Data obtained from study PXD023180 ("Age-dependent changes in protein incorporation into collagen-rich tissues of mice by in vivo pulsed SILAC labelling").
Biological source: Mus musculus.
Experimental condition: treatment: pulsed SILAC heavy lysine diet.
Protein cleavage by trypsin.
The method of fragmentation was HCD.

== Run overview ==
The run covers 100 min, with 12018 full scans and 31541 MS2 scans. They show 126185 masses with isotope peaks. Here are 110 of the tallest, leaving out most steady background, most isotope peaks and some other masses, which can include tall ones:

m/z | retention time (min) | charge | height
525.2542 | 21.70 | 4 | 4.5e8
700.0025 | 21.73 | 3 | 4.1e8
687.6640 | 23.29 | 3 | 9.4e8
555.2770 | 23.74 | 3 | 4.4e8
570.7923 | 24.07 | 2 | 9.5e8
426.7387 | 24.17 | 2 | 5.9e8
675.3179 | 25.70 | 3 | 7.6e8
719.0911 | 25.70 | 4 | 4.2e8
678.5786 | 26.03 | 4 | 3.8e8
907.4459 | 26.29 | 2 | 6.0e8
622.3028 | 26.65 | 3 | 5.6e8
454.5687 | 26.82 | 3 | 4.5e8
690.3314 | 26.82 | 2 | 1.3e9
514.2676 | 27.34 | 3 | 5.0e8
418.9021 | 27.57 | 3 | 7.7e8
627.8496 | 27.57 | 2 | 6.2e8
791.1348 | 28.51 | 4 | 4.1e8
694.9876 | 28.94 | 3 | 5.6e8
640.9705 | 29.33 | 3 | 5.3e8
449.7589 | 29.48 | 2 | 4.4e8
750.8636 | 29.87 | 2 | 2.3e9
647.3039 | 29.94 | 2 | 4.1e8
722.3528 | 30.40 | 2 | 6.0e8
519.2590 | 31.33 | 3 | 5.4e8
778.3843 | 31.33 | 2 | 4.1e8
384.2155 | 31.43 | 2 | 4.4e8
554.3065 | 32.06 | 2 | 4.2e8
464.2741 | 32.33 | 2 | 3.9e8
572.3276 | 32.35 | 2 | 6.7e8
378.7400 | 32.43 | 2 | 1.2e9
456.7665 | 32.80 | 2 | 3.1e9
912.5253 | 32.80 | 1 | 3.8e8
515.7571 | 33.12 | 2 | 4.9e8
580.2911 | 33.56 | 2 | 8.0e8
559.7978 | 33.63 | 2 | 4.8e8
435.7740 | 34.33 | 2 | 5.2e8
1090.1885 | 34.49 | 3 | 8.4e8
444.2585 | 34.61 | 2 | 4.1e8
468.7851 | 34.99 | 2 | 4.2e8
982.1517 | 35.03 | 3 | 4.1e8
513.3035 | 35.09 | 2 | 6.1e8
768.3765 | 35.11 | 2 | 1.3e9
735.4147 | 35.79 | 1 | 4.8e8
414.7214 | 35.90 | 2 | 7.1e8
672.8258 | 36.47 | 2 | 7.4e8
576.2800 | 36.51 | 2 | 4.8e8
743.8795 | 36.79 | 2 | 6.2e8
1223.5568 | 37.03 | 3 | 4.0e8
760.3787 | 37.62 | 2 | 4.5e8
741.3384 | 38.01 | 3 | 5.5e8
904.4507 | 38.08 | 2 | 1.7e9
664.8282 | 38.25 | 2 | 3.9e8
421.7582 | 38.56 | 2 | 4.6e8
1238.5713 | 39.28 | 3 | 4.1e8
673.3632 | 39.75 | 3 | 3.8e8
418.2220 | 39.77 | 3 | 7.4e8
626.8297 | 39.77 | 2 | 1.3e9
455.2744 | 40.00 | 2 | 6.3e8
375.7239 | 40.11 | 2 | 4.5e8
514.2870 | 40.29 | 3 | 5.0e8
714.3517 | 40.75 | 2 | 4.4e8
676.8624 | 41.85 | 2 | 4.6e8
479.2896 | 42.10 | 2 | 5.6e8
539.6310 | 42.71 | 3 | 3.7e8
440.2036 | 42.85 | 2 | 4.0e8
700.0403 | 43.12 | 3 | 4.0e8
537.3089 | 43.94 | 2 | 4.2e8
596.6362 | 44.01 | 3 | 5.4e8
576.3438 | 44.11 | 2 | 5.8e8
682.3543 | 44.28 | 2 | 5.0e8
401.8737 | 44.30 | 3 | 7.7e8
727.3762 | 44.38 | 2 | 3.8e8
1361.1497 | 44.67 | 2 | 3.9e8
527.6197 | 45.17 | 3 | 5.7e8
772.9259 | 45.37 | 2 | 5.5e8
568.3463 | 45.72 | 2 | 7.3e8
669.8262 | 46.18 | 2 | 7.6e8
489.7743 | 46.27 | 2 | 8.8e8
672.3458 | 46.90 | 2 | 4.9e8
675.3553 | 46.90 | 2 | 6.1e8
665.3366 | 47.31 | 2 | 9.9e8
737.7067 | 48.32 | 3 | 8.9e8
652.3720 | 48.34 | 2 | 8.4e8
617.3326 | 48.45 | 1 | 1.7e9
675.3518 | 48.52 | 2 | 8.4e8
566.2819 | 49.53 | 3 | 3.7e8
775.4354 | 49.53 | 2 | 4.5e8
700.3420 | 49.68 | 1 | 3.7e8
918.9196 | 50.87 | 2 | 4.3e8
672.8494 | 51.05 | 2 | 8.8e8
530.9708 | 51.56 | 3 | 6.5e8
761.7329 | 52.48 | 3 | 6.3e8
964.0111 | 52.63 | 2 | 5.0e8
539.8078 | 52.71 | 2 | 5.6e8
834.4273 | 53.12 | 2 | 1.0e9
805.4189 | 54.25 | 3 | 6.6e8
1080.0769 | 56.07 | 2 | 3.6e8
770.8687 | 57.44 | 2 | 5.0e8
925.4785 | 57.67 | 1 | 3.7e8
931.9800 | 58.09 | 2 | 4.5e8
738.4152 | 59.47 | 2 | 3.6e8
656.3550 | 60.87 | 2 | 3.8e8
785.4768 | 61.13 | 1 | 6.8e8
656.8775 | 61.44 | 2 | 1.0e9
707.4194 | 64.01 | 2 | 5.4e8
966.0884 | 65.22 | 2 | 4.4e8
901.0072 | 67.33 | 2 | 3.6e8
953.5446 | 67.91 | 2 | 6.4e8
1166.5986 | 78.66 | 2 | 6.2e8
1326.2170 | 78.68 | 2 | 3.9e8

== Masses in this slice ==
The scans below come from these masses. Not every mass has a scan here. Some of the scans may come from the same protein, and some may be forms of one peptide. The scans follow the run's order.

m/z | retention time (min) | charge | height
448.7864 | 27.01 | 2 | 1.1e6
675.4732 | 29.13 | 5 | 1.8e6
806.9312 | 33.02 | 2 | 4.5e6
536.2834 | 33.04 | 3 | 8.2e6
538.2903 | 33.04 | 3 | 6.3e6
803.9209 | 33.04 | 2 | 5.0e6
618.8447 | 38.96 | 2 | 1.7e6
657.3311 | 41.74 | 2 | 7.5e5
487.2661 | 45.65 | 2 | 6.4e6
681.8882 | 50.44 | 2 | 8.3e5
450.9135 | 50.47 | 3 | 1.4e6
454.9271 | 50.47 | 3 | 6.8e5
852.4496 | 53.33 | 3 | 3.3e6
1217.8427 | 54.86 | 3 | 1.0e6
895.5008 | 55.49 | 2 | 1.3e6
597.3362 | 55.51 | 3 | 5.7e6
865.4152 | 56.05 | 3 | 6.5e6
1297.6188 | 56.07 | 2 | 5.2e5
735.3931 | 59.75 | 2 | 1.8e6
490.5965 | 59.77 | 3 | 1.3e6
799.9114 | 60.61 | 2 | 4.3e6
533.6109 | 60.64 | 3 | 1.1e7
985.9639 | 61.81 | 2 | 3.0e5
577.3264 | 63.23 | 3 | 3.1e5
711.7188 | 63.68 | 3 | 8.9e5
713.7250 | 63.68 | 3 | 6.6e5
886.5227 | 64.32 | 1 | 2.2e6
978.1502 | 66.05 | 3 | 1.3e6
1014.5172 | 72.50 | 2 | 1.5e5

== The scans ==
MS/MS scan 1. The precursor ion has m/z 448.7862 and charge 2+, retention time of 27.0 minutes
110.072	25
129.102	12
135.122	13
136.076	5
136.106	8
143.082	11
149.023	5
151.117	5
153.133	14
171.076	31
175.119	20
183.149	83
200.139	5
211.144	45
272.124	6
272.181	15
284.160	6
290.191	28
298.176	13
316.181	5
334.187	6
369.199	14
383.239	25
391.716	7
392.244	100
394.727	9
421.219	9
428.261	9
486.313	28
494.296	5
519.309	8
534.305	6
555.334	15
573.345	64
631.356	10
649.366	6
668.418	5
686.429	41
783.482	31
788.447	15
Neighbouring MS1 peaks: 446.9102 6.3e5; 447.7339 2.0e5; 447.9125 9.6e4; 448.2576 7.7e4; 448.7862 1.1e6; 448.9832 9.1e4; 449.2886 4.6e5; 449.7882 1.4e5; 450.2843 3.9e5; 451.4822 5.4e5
ID: IPLSPVHK[+6.0201]
Probability correct: 0.99
Protein: Ectonucleotide pyrophosphatase/phosphodiesterase family member 1 (Enpp1, P06802)
What each peak is: 153.133 (y1), 290.191 (y2), 486.313 (y4), 573.345 (y5), 686.429 (y6), 783.482 (y7), 392.244 (y7++), 211.144 (b2), 135.122 (y1-H2O), 136.106 (y1-NH3), 272.181 (y2-H2O), 555.334 (y5-H2O), 668.418 (y6-H2O), 383.239 (y7-H2O++), 183.149 (a2), 284.160 (internal SPV), 298.176 (internal PLS), 334.187 (internal PVH), 421.219 (internal SPVH), 494.296 (internal PLSPV), 631.356 (internal PLSPVH), 110.072 (imm(H))

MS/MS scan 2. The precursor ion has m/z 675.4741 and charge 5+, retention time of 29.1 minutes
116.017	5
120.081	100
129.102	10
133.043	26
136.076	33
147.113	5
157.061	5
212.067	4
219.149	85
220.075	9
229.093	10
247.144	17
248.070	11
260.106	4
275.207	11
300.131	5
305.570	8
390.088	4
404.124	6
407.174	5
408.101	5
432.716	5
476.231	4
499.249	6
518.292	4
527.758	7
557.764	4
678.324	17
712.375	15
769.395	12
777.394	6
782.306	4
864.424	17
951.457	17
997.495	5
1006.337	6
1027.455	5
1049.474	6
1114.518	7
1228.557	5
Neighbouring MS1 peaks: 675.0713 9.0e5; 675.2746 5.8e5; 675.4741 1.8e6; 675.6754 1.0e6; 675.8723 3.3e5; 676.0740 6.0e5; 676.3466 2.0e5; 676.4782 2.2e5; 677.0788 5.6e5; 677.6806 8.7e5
ID: FVC[+57.0215]SC[+57.0215]ADDC[+57.0215]KTHNDC[+57.0215]C[+57.0215]INYSSVC[+57.0215]QDKK via the M+2 peak
Probability correct: 0.90
Protein: Ectonucleotide pyrophosphatase/phosphodiesterase family member 1 (Enpp1, P06802)
What each peak is: 147.113 (y1), 275.207 (y2), 518.292 (y4), 678.324 (y5), 777.394 (y6), 864.424 (y7), 432.716 (y7++), 951.457 (y8), 476.231 (y8++), 1114.518 (y9), 557.764 (y9++), 1228.557 (y10), 247.144 (b2), 407.174 (b3), 129.102 (y1-H2O), 219.149 (a2), 220.075 (internal C[+57.0215]S-CO), 248.070 (internal C[+57.0215]S), 260.106 (internal VC[+57.0215]), 390.088 (internal C[+57.0215]SC[+57.0215]-H2O), 404.124 (internal C[+57.0215]QD), 408.101 (internal C[+57.0215]SC[+57.0215]), 120.081 (imm(F)), 133.043 (imm(C(cam))), 136.076 (imm(Y))

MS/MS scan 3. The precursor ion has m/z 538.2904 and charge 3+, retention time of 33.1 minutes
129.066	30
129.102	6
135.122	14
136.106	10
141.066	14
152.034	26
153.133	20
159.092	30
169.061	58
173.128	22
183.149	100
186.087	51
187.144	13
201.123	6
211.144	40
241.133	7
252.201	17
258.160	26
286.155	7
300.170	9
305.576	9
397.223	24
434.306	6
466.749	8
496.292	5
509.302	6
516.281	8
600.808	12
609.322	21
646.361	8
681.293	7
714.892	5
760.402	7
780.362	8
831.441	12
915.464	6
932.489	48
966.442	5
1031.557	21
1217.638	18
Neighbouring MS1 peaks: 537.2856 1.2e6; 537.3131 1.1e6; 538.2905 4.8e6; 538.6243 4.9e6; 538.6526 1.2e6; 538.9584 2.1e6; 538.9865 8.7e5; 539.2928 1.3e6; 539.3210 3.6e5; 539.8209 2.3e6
ID: GQPIWVTANHQEVK[+6.0201]
Probability correct: 0.99
Protein: Ectonucleotide pyrophosphatase/phosphodiesterase family member 1 (Enpp1, P06802)
What each peak is: 153.133 (y1), 252.201 (y2), 509.302 (y4), 646.361 (y5), 760.402 (y6), 831.441 (y7), 932.489 (y8), 466.749 (y8++), 1031.557 (y9), 516.281 (y9++), 1217.638 (y10), 609.322 (y10++), 186.087 (b2), 135.122 (y1-H2O), 136.106 (y1-NH3), 915.464 (y8-NH3), 600.808 (y10-NH3++), 169.061 (b2-NH3), 173.128 (internal VT-CO), 183.149 (internal PI-CO), 201.123 (internal VT), 211.144 (internal PI), 258.160 (internal WV-CO), 286.155 (internal WV), 300.170 (internal IW), 397.223 (internal PIW), 496.292 (internal PIWV), 159.092 (imm(W))

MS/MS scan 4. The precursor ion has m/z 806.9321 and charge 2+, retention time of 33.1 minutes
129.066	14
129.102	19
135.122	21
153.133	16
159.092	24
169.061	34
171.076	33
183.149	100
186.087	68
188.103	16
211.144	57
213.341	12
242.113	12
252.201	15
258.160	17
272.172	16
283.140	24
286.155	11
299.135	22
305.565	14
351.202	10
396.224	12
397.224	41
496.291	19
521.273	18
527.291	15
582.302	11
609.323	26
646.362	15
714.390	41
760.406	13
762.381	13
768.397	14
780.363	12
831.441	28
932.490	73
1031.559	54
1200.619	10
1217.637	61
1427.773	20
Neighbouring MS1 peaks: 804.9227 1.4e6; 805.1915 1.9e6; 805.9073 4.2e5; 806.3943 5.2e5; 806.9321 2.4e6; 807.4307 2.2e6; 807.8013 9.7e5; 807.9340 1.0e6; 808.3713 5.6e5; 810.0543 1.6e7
The same neutral mass as scan 3, in a different charge state and at about the same time. Shared peaks include scan 3's y2, y5, y6, y7, y8, y9, y10 and y10++.
ID: GQPIWVTANHQEVK[+6.0201]
Probability correct: 0.99
Protein: Ectonucleotide pyrophosphatase/phosphodiesterase family member 1 (Enpp1, P06802)
What each peak is: 153.133 (y1), 252.201 (y2), 646.362 (y5), 760.406 (y6), 831.441 (y7), 932.490 (y8), 1031.559 (y9), 1217.637 (y10), 609.323 (y10++), 1427.773 (y12), 714.390 (y12++), 186.087 (b2), 283.140 (b3), 396.224 (b4), 582.302 (b5), 135.122 (y1-H2O), 1200.619 (y10-NH3), 169.061 (b2-NH3), 183.149 (internal PI-CO), 211.144 (internal PI), 258.160 (internal WV-CO), 286.155 (internal WV), 397.224 (internal PIW), 496.291 (internal PIWV), 159.092 (imm(W))

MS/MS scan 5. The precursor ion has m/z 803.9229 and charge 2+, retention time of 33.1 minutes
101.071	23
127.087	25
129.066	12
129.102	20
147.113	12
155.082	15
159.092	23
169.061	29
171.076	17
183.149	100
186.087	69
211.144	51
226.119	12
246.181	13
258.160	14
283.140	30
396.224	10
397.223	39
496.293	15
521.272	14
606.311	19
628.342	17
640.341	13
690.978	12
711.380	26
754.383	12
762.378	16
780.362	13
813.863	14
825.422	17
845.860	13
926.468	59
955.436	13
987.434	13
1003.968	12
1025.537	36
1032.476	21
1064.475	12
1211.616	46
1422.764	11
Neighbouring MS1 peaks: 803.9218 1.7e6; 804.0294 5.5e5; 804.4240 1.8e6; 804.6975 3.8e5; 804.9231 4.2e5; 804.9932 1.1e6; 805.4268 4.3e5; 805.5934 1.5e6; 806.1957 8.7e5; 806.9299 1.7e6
Compared with scan 3, this peptide measures about 6.02 Da lighter. Recurring here: scan 3's b2. Moved by the same mass: scan 3's y1 to 147.113, y2 to 246.181, y5 to 640.341, y6 to 754.383, y7 to 825.422.
ID: GQPIWVTANHQEVK
Probability correct: 0.99
Protein: Ectonucleotide pyrophosphatase/phosphodiesterase family member 1 (Enpp1, P06802)
What each peak is: 147.113 (y1), 246.181 (y2), 640.341 (y5), 754.383 (y6), 825.422 (y7), 926.468 (y8), 1025.537 (y9), 1211.616 (y10), 606.311 (y10++), 711.380 (y12++), 186.087 (b2), 283.140 (b3), 396.224 (b4), 129.102 (y1-H2O), 169.061 (b2-NH3), 183.149 (internal PI-CO), 211.144 (internal PI), 226.119 (internal QP), 397.223 (internal PIW), 496.293 (internal PIWV), 101.071 (imm(Q)), 159.092 (imm(W))

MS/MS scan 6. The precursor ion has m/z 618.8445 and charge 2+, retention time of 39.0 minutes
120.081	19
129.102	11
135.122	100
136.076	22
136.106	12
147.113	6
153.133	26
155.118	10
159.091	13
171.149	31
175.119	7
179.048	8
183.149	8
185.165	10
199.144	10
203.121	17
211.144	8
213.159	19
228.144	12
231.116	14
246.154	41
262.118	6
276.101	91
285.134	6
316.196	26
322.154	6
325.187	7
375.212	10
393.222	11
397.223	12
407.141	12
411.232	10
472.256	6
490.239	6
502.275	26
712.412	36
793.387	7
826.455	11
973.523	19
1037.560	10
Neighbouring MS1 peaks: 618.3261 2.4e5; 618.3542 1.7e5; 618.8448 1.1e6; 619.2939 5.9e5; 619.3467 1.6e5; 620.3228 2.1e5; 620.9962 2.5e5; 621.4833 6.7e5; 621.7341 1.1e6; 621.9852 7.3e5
ID: EK[+6.0201]FNPLWYK[+6.0201]
Probability correct: 0.99
Protein: Ectonucleotide pyrophosphatase/phosphodiesterase family member 1 (Enpp1, P06802)
What each peak is: 153.133 (y1), 316.196 (y2), 502.275 (y3), 712.412 (y5), 826.455 (y6), 973.523 (y7), 411.232 (b3), 135.122 (y1-H2O), 136.106 (y1-NH3), 246.154 (b2-H2O), 393.222 (b3-H2O), 325.187 (internal NPL), 397.223 (internal PLW), 472.256 (internal FNPL), 120.081 (imm(F)), 136.076 (imm(Y)), 159.091 (imm(W))

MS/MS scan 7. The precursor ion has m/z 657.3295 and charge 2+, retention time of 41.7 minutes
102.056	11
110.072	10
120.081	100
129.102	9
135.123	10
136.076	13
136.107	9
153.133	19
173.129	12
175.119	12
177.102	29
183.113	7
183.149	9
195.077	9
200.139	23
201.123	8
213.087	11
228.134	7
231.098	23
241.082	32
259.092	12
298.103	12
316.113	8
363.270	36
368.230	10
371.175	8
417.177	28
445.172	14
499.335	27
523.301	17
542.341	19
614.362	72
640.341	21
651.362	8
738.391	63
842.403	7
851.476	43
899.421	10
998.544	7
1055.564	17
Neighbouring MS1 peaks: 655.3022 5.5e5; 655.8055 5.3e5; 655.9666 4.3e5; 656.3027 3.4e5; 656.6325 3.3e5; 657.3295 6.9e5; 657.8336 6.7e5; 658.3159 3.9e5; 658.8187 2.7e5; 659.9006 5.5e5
ID: EEGFLSQC[+57.0215]PIK[+6.0201]
Probability correct: 0.99
Protein: Ectonucleotide pyrophosphatase/phosphodiesterase family member 1 (Enpp1, P06802)
What each peak is: 153.133 (y1), 363.270 (y3), 523.301 (y4), 651.362 (y5), 738.391 (y6), 851.476 (y7), 998.544 (y8), 1055.564 (y9), 259.092 (b2), 316.113 (b3), 135.123 (y1-H2O), 136.107 (y1-NH3), 241.082 (b2-H2O), 298.103 (b3-H2O), 445.172 (b4-H2O), 102.056 (a1), 231.098 (a2), 173.129 (internal LS-CO), 183.113 (internal LS-H2O), 201.123 (internal LS), 371.175 (internal C[+57.0215]PI), 120.081 (imm(F))

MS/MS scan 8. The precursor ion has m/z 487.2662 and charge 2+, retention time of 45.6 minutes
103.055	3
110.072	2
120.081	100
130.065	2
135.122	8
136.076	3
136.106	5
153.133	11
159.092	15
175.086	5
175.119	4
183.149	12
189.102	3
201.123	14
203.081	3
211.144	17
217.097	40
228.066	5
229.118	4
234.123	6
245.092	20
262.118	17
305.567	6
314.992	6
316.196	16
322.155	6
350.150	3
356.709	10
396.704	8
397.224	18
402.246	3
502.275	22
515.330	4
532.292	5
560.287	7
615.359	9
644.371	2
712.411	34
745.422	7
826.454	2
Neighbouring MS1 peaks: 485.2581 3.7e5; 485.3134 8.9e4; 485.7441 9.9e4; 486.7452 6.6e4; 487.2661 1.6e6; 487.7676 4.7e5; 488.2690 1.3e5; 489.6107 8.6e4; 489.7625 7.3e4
Compared with scan 6, this peptide measures about 263.16 Da lighter. Recurring here: scan 6's y1, y2, y3, y5 and y6.
ID: FNPLWYK[+6.0201]
Probability correct: 0.99
Protein: Ectonucleotide pyrophosphatase/phosphodiesterase family member 1 (Enpp1, P06802)
What each peak is: 153.133 (y1), 316.196 (y2), 502.275 (y3), 615.359 (y4), 712.411 (y5), 356.709 (y5++), 826.454 (y6), 262.118 (b2), 135.122 (y1-H2O), 136.106 (y1-NH3), 245.092 (b2-NH3), 234.123 (a2), 183.149 (internal PL-CO), 211.144 (internal PL), 322.155 (internal WY-CO), 350.150 (internal WY), 397.224 (internal PLW), 560.287 (internal PLWY), 120.081 (imm(F)), 136.076 (imm(Y)), 159.092 (imm(W))

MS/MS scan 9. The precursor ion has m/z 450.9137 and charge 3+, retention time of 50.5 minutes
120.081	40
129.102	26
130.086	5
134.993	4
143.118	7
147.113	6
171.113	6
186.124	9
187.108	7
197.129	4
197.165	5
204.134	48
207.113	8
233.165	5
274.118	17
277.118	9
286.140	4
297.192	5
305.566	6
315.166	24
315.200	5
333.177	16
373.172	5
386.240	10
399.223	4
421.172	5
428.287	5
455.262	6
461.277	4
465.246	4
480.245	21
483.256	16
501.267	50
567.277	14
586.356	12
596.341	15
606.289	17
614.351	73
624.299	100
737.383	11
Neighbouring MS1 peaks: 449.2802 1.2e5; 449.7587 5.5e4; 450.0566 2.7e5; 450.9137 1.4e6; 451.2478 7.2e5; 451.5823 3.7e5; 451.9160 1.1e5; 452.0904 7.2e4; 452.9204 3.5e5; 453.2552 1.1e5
ID: KSVADLLGSFEGK
Probability correct: 0.99
Protein: Coiled-coil domain-containing protein 80 (Ccdc80, Q8R2G6)
What each peak is: 147.113 (y1), 204.134 (y2), 333.177 (y3), 480.245 (y4), 567.277 (y5), 624.299 (y6), 737.383 (y7), 315.200 (b3), 386.240 (b4), 501.267 (b5), 614.351 (b6), 129.102 (y1-H2O), 130.086 (y1-NH3), 186.124 (y2-H2O), 187.108 (y2-NH3), 315.166 (y3-H2O), 606.289 (y6-H2O), 297.192 (b3-H2O), 596.341 (b6-H2O), 586.356 (a6), 143.118 (internal VA-CO), 171.113 (internal VA), 277.118 (internal FE), 286.140 (internal VAD), 373.172 (internal SVAD), 399.223 (internal VADL), 421.172 (internal GSFE), 120.081 (imm(F))

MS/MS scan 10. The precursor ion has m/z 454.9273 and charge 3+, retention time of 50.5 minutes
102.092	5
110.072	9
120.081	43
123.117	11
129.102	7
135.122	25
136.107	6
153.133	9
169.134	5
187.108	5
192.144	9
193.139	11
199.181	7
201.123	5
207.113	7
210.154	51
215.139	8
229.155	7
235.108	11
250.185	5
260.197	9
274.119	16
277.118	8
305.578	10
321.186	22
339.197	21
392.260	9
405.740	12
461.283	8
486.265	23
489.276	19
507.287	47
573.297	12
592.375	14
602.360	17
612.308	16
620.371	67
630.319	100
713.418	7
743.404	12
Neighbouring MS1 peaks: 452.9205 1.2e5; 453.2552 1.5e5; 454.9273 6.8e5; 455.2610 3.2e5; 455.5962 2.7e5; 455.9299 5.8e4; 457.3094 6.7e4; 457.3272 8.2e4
ID: K[+6.0201]SVADLLGSFEGK[+6.0201]
Probability correct: 0.99
Protein: Coiled-coil domain-containing protein 80 (Ccdc80, Q8R2G6)
What each peak is: 153.133 (y1), 210.154 (y2), 339.197 (y3), 486.265 (y4), 573.297 (y5), 630.319 (y6), 743.404 (y7), 392.260 (b4), 507.287 (b5), 620.371 (b6), 135.122 (y1-H2O), 136.107 (y1-NH3), 192.144 (y2-H2O), 321.186 (y3-H2O), 612.308 (y6-H2O), 489.276 (b5-H2O), 602.360 (b6-H2O), 592.375 (a6), 187.108 (internal SV), 207.113 (internal SF-CO), 235.108 (internal SF), 277.118 (internal FE), 120.081 (imm(F))

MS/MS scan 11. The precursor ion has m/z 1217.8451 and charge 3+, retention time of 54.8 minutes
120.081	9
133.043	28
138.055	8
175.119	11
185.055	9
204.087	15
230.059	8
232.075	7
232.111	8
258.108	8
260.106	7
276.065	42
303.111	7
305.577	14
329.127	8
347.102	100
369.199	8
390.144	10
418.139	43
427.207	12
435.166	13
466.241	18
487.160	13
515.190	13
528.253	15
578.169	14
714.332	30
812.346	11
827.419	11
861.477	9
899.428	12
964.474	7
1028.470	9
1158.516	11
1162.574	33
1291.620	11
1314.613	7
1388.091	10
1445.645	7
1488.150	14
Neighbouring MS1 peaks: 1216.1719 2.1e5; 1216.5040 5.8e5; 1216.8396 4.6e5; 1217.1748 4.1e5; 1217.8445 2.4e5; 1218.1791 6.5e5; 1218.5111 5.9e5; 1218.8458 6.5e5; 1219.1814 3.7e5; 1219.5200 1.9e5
ID: C[+57.0215]DAAC[+57.0215]VSLGNC[+57.0215]C[+57.0215]LDFQETC[+57.0215]VEPTHIWTC[+57.0215]NK[+6.0201]
Probability correct: 0.90
Protein: Ectonucleotide pyrophosphatase/phosphodiesterase family member 1 (Enpp1, P06802)
What each peak is: 427.207 (y3), 528.253 (y4), 714.332 (y5), 827.419 (y6), 964.474 (y7), 1162.574 (y9), 1291.620 (y10), 1028.470 (y16++), 1388.091 (y22++), 1488.150 (y24++), 276.065 (b2), 347.102 (b3), 418.139 (b4), 578.169 (b5), 133.043 (a1), 390.144 (a4), 232.075 (internal AC[+57.0215]), 232.111 (internal C[+57.0215]V-CO), 258.108 (internal QE), 260.106 (internal C[+57.0215]V), 303.111 (internal AAC[+57.0215]), 120.081 (imm(F))

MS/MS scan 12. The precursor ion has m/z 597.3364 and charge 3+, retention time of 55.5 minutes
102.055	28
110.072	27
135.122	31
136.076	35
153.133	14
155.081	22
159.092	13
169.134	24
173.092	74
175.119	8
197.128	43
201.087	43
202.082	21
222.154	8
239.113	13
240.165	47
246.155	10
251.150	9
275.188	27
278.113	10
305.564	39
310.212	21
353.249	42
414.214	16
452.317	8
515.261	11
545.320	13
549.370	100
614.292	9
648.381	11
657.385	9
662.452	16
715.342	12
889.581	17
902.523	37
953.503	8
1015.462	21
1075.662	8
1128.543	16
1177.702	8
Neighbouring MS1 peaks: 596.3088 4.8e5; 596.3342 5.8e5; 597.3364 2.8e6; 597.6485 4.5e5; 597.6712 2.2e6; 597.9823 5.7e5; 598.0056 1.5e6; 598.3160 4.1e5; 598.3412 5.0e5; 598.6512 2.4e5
ID: AEYLHTWGGLLPVISK[+6.0201]
Probability correct: 0.99
Protein: Ectonucleotide pyrophosphatase/phosphodiesterase family member 1 (Enpp1, P06802)
What each peak is: 153.133 (y1), 240.165 (y2), 353.249 (y3), 452.317 (y4), 549.370 (y5), 275.188 (y5++), 662.452 (y6), 889.581 (y9), 1075.662 (y10), 657.385 (y12++), 201.087 (b2), 614.292 (b5), 715.342 (b6), 1015.462 (b9), 1128.543 (b10), 135.122 (y1-H2O), 222.154 (y2-H2O), 648.381 (y12-H2O++), 173.092 (a2), 169.134 (internal PV-CO), 197.128 (internal PV), 239.113 (internal HT), 251.150 (internal LH), 310.212 (internal LPV), 414.214 (internal YLH), 515.261 (internal YLHT), 102.055 (imm(E)), 110.072 (imm(H)), 136.076 (imm(Y)), 159.092 (imm(W))

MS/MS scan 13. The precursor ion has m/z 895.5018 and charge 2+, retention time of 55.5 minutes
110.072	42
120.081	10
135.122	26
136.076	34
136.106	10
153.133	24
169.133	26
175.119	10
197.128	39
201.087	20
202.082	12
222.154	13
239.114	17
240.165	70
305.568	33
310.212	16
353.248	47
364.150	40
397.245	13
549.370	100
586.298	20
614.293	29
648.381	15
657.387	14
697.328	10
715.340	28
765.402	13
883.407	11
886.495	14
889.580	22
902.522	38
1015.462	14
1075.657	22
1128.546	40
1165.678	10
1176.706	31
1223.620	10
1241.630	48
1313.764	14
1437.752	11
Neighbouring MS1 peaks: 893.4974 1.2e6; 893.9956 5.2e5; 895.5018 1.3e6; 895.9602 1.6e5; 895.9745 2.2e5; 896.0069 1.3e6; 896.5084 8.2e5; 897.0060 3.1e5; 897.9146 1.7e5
The same neutral mass as scan 12, in a different charge state and at about the same time. Shared peaks include that scan's b10, y1, y2, y3, y5, y9, y10 and y12++.
ID: AEYLHTWGGLLPVISK[+6.0201]
Probability correct: 0.99
Protein: Ectonucleotide pyrophosphatase/phosphodiesterase family member 1 (Enpp1, P06802)
What each peak is: 153.133 (y1), 240.165 (y2), 353.248 (y3), 549.370 (y5), 889.580 (y9), 1075.657 (y10), 1176.706 (y11), 1313.764 (y12), 657.387 (y12++), 201.087 (b2), 364.150 (b3), 614.293 (b5), 715.340 (b6), 1015.462 (b9), 1128.546 (b10), 1241.630 (b11), 1437.752 (b13), 135.122 (y1-H2O), 136.106 (y1-NH3), 222.154 (y2-H2O), 648.381 (y12-H2O++), 697.328 (b6-H2O), 883.407 (b7-H2O), 1223.620 (b11-H2O), 586.298 (a5), 886.495 (precursor-H2O++), 169.133 (internal PV-CO), 197.128 (internal PV), 239.114 (internal HT), 310.212 (internal LPV), 397.245 (internal PVIS), 110.072 (imm(H)), 136.076 (imm(Y))

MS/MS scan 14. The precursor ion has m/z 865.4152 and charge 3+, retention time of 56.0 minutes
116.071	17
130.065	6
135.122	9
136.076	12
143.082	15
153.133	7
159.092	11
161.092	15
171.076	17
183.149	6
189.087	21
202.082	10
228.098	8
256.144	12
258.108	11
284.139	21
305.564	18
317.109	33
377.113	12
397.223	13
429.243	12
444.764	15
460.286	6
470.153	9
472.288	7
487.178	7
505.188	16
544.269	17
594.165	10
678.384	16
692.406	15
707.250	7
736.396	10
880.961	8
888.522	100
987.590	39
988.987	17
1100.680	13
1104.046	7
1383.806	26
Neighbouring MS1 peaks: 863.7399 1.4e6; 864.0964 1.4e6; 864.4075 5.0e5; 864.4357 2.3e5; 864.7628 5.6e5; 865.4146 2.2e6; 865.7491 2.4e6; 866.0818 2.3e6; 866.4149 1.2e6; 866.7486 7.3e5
ID: STSNDLGC[+57.0215]TC[+57.0215]DPWIVPIK[+6.0201]DFEK[+6.0201]
Probability correct: 0.99
Protein: Ectonucleotide pyrophosphatase/phosphodiesterase family member 1 (Enpp1, P06802)
What each peak is: 153.133 (y1), 429.243 (y3), 544.269 (y4), 678.384 (y5), 888.522 (y7), 444.764 (y7++), 987.590 (y8), 1100.680 (y9), 1383.806 (y11), 692.406 (y11++), 988.987 (y16++), 189.087 (b2), 505.188 (b5), 135.122 (y1-H2O), 171.076 (b2-H2O), 258.108 (b3-H2O), 487.178 (b5-H2O), 161.092 (a2), 202.082 (internal SN), 256.144 (internal PW-CO), 284.139 (internal PW), 317.109 (internal SND), 377.113 (internal TC[+57.0215]D), 397.223 (internal PWI), 460.286 (internal PIK[+6.0201]D), 736.396 (internal PIK[+6.0201]DFE), 159.092 (imm(W))

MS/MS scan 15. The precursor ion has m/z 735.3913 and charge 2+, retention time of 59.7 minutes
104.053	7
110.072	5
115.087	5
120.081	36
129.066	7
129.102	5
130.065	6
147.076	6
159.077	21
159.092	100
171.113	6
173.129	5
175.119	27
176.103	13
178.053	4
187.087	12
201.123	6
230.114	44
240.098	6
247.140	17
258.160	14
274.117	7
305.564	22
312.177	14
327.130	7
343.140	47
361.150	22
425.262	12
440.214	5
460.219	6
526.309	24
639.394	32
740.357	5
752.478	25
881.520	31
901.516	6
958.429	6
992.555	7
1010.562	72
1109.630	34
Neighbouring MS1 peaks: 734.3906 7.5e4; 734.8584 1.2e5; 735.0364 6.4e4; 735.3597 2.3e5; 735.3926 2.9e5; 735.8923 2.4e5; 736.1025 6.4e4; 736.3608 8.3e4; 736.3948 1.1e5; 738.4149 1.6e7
ID: SSWVEELLTLHR
Probability correct: 0.99
Protein: Ectonucleotide pyrophosphatase/phosphodiesterase family member 1 (Enpp1, P06802)
What each peak is: 175.119 (y1), 312.177 (y2), 425.262 (y3), 526.309 (y4), 639.394 (y5), 752.478 (y6), 881.520 (y7), 1010.562 (y8), 1109.630 (y9), 361.150 (b3), 460.219 (b4), 992.555 (y8-H2O), 343.140 (b3-H2O), 147.076 (a2), 274.117 (internal SW), 110.072 (imm(H)), 159.092 (imm(W))

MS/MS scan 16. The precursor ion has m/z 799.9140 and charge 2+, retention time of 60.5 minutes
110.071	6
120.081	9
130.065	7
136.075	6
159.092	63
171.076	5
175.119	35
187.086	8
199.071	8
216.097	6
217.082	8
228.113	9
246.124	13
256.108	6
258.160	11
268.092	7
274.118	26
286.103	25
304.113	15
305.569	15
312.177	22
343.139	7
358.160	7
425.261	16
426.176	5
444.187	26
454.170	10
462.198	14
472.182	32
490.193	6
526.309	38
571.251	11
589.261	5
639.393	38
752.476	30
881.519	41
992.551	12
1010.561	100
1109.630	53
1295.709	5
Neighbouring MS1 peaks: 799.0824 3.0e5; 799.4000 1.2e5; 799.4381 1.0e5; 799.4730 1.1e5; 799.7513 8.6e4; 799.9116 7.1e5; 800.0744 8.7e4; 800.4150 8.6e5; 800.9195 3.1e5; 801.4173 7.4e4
Relative to scan 15, this peptide measures about 129.05 Da heavier. The peaks in common include scan 15's y2, y3, y4, y5, y6, y7, y8 and y9. Shifted by that mass: scan 15's b3 to 490.193 (b4 here), b4 to 589.261 (b5 here).
ID: ESSWVEELLTLHR
Probability correct: 0.99
Protein: Ectonucleotide pyrophosphatase/phosphodiesterase family member 1 (Enpp1, P06802)
What each peak is: 175.119 (y1), 312.177 (y2), 425.261 (y3), 526.309 (y4), 639.393 (y5), 752.476 (y6), 881.519 (y7), 1010.561 (y8), 1109.630 (y9), 1295.709 (y10), 217.082 (b2), 304.113 (b3), 490.193 (b4), 589.261 (b5), 992.551 (y8-H2O), 199.071 (b2-H2O), 286.103 (b3-H2O), 472.182 (b4-H2O), 571.251 (b5-H2O), 462.198 (a4), 246.124 (internal SW-CO), 256.108 (internal SW-H2O), 274.118 (internal SW), 358.160 (internal VEE), 110.071 (imm(H)), 159.092 (imm(W))

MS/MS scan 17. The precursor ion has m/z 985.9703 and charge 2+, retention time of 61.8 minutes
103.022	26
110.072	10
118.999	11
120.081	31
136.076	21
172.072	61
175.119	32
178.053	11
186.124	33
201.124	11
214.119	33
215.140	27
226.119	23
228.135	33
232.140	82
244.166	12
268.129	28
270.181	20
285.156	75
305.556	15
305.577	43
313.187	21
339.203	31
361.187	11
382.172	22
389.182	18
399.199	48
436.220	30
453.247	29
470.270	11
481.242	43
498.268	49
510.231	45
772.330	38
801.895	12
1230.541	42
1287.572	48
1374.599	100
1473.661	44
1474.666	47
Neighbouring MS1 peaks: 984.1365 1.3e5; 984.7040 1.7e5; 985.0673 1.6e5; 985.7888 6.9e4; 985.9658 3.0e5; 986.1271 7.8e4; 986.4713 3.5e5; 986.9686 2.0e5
ID: NGINVVSGPVFDFDYDGR
Probability correct: 0.99
Protein: Ectonucleotide pyrophosphatase/phosphodiesterase family member 1 (Enpp1, P06802)
What each peak is: 175.119 (y1), 232.140 (y2), 510.231 (y4), 772.330 (y6), 1230.541 (y10), 1287.572 (y11), 1374.599 (y12), 1473.661 (y13), 172.072 (b2), 285.156 (b3), 399.199 (b4), 498.268 (b5), 268.129 (b3-NH3), 382.172 (b4-NH3), 481.242 (b5-NH3), 470.270 (a5), 186.124 (internal NV-CO), 214.119 (internal NV), 228.135 (internal IN), 313.187 (internal NVV), 120.081 (imm(F)), 136.076 (imm(Y)), 1474.666 (y13 M+1)

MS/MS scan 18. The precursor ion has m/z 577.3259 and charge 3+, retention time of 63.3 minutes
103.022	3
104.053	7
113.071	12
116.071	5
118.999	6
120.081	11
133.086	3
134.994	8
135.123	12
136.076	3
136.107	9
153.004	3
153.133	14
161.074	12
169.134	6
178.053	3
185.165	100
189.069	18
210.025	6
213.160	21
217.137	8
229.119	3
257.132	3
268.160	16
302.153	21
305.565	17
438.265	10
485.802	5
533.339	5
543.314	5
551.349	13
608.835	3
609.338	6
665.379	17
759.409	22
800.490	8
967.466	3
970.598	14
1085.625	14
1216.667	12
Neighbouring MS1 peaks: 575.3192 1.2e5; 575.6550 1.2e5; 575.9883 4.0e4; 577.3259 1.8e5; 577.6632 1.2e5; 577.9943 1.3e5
ID: LVGMLMDGLK[+6.0201]DLGLDK[+6.0201]
Probability correct: 0.99
Protein: Ectonucleotide pyrophosphatase/phosphodiesterase family member 1 (Enpp1, P06802)
What each peak is: 153.133 (y1), 268.160 (y2), 438.265 (y4), 551.349 (y5), 800.490 (y7), 970.598 (y9), 485.802 (y9++), 1085.625 (y10), 543.314 (y10++), 1216.667 (y11), 608.835 (y11++), 665.379 (y12++), 759.409 (y14++), 213.160 (b2), 135.123 (y1-H2O), 136.107 (y1-NH3), 533.339 (y5-H2O), 185.165 (a2), 161.074 (internal GM-CO), 189.069 (internal GM), 229.119 (internal DL), 302.153 (internal GML), 104.053 (imm(M))

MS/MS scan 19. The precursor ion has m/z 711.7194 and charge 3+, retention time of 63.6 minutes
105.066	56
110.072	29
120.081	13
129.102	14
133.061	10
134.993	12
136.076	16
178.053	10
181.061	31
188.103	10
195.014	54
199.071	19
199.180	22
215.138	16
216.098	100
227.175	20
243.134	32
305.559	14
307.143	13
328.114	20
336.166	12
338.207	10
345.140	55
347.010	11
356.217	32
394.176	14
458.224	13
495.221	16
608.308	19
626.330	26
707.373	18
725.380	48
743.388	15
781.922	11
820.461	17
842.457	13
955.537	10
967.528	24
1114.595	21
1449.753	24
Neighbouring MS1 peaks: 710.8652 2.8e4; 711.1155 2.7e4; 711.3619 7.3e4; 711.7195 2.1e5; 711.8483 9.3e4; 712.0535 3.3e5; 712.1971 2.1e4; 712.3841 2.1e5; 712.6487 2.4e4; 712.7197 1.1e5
ID: SQEILIPTHFFIVLTSC[+57.0215]K
Probability correct: 0.99
Protein: Ectonucleotide pyrophosphatase/phosphodiesterase family member 1 (Enpp1, P06802)
What each peak is: 307.143 (y2), 394.176 (y3), 495.221 (y4), 608.308 (y5), 707.373 (y6), 820.461 (y7), 967.528 (y8), 1114.595 (y9), 626.330 (y10++), 1449.753 (y12), 725.380 (y12++), 781.922 (y13++), 216.098 (b2), 345.140 (b3), 458.224 (b4), 129.102 (y1-H2O), 199.071 (b2-NH3), 328.114 (b3-NH3), 188.103 (a2), 199.180 (internal IL-CO), 215.138 (internal LT), 227.175 (internal IL), 243.134 (internal EI), 336.166 (internal PTH), 338.207 (internal EIL-H2O), 356.217 (internal EIL), 743.388 (internal PTHFFI), 110.072 (imm(H)), 120.081 (imm(F))

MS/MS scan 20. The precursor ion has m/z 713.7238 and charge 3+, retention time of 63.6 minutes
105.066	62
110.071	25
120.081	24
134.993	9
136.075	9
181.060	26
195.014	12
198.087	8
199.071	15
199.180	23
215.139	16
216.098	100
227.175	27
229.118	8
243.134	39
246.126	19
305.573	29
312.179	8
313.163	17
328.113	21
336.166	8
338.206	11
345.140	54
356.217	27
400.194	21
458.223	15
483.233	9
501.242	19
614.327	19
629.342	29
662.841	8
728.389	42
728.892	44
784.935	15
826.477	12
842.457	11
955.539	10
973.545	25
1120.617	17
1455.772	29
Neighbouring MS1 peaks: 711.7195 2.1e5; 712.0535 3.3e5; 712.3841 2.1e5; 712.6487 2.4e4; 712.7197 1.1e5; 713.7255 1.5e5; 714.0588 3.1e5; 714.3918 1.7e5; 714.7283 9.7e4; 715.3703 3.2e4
Relative to scan 19, the neutral mass is about 6.01 Da heavier. The peaks in common include that scan's b2, b3 and b4. Shifted by that mass: scan 19's y2 to 313.163, y3 to 400.194, y4 to 501.242, y5 to 614.327, y7 to 826.477.
ID: SQEILIPTHFFIVLTSC[+57.0215]K[+6.0201]
Probability correct: 0.99
Protein: Ectonucleotide pyrophosphatase/phosphodiesterase family member 1 (Enpp1, P06802)
What each peak is: 313.163 (y2), 400.194 (y3), 501.242 (y4), 614.327 (y5), 826.477 (y7), 973.545 (y8), 1120.617 (y9), 629.342 (y10++), 1455.772 (y12), 728.389 (y12++), 784.935 (y13++), 216.098 (b2), 345.140 (b3), 458.223 (b4), 483.233 (y4-H2O), 955.539 (y8-H2O), 198.087 (b2-H2O), 199.071 (b2-NH3), 328.113 (b3-NH3), 199.180 (internal IL-CO), 215.139 (internal LT), 227.175 (internal IL), 243.134 (internal EI), 336.166 (internal PTH), 338.206 (internal EIL-H2O), 356.217 (internal EIL), 110.071 (imm(H)), 120.081 (imm(F)), 728.892 (y12++ M+1)

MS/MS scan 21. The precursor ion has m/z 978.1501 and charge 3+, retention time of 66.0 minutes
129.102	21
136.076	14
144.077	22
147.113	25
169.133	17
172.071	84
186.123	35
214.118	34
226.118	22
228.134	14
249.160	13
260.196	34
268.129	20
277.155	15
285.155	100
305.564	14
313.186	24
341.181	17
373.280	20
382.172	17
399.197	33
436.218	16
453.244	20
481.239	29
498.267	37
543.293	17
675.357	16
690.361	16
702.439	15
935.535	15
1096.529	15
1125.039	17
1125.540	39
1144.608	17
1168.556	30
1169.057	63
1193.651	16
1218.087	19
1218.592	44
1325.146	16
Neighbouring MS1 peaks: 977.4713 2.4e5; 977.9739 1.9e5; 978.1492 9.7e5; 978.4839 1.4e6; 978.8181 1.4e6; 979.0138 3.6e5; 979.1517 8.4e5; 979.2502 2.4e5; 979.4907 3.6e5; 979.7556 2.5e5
Against scan 17, the neutral mass is about 961.50 Da heavier. The peaks in common include scan 17's b2, b3, b4 and b5. Moved by the same mass: scan 17's y2 to 1193.651 (y10 here).
ID: NGINVVSGPVFDFDYDGRYDSLEILK
Probability correct: 0.90
Protein: Ectonucleotide pyrophosphatase/phosphodiesterase family member 1 (Enpp1, P06802)
What each peak is: 147.113 (y1), 260.196 (y2), 373.280 (y3), 702.439 (y6), 1193.651 (y10), 1096.529 (y18++), 1125.039 (y19++), 1168.556 (y20++), 1218.087 (y21++), 172.071 (b2), 285.155 (b3), 399.197 (b4), 498.267 (b5), 129.102 (y1-H2O), 268.129 (b3-NH3), 382.172 (b4-NH3), 481.239 (b5-NH3), 144.077 (a2), 186.123 (internal NV-CO), 214.118 (internal NV), 228.134 (internal IN), 313.186 (internal NVV), 341.181 (internal VSGP), 136.076 (imm(Y)), 1125.540 (y19++ M+1), 1169.057 (y20++ M+1), 1218.592 (y21++ M+1)

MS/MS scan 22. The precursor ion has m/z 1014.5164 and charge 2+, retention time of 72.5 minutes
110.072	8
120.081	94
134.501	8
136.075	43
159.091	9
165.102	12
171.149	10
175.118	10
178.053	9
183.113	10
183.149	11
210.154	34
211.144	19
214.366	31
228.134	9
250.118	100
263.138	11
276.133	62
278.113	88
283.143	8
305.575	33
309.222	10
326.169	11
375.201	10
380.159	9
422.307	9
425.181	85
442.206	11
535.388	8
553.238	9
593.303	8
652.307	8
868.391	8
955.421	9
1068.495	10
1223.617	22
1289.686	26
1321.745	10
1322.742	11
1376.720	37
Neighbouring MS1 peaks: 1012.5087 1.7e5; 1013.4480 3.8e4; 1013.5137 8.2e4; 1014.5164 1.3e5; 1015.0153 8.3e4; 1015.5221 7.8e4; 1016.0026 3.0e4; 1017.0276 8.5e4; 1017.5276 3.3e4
ID: NYFQVSPEYFSMLLVGK[+6.0201]
Probability correct: 0.99
Protein: Coiled-coil domain-containing protein 80 (Ccdc80, Q8R2G6)
What each peak is: 210.154 (y2), 309.222 (y3), 422.307 (y4), 535.388 (y5), 1289.686 (y11), 1376.720 (y12), 278.113 (b2), 425.181 (b3), 553.238 (b4), 652.307 (b5), 250.118 (a2), 228.134 (internal QV), 276.133 (internal FQ), 375.201 (internal FQV), 120.081 (imm(F)), 136.075 (imm(Y))

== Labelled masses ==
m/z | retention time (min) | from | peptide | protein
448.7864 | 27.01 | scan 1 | IPLSPVHK[+6.0201] | Enpp1
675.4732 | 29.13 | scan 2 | FVC[+57.0215]SC[+57.0215]ADDC[+57.0215]KTHNDC[+57.0215]C[+57.0215]INYSSVC[+57.0215]QDKK via the M+2 peak | Enpp1
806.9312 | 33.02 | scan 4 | GQPIWVTANHQEVK[+6.0201] | Enpp1
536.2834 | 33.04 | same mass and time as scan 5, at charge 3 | GQPIWVTANHQEVK | Enpp1
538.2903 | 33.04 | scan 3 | GQPIWVTANHQEVK[+6.0201] | Enpp1
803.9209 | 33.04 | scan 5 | GQPIWVTANHQEVK | Enpp1
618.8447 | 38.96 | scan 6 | EK[+6.0201]FNPLWYK[+6.0201] | Enpp1
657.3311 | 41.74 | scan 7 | EEGFLSQC[+57.0215]PIK[+6.0201] | Enpp1
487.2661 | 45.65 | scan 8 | FNPLWYK[+6.0201] | Enpp1
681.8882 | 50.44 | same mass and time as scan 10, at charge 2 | K[+6.0201]SVADLLGSFEGK[+6.0201] | Ccdc80
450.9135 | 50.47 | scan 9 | KSVADLLGSFEGK | Ccdc80
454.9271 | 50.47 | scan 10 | K[+6.0201]SVADLLGSFEGK[+6.0201] | Ccdc80
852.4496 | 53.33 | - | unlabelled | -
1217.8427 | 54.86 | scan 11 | C[+57.0215]DAAC[+57.0215]VSLGNC[+57.0215]C[+57.0215]LDFQETC[+57.0215]VEPTHIWTC[+57.0215]NK[+6.0201] | Enpp1
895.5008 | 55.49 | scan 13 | AEYLHTWGGLLPVISK[+6.0201] | Enpp1
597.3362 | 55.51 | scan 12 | AEYLHTWGGLLPVISK[+6.0201] | Enpp1
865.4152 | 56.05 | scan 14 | STSNDLGC[+57.0215]TC[+57.0215]DPWIVPIK[+6.0201]DFEK[+6.0201] | Enpp1
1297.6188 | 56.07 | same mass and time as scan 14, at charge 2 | STSNDLGC[+57.0215]TC[+57.0215]DPWIVPIK[+6.0201]DFEK[+6.0201] | Enpp1
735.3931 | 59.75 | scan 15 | SSWVEELLTLHR | Enpp1
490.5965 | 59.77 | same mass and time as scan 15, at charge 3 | SSWVEELLTLHR | Enpp1
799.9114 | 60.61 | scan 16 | ESSWVEELLTLHR | Enpp1
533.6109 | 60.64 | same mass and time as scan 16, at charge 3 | ESSWVEELLTLHR | Enpp1
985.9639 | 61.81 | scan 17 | NGINVVSGPVFDFDYDGR | Enpp1
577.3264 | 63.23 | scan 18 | LVGMLMDGLK[+6.0201]DLGLDK[+6.0201] | Enpp1
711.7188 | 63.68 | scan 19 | SQEILIPTHFFIVLTSC[+57.0215]K | Enpp1
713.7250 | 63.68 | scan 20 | SQEILIPTHFFIVLTSC[+57.0215]K[+6.0201] | Enpp1
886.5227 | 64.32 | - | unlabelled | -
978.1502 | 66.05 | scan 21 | NGINVVSGPVFDFDYDGRYDSLEILK | Enpp1
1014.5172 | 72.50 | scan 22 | NYFQVSPEYFSMLLVGK[+6.0201] | Ccdc80

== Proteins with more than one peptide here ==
- Scans 1, 2, 3, 4, 5, 6, 7, 8, 11, 12, 13, 14, 15, 16, 17, 18, 19, 20 and 21: 15 peptides of Ectonucleotide pyrophosphatase/phosphodiesterase family member 1 (Enpp1, P06802). These scans cover residues 104-133, 144-170, 204-219, 276-298, 381-396, 589-621, 699-706, 770-795, 803-820 and 855-867 of its 906 residues.
- Scans 9, 10 and 22: 2 peptides of Coiled-coil domain-containing protein 80 (Ccdc80, Q8R2G6). These scans cover residues 609-621 and 854-870 of its 949 residues.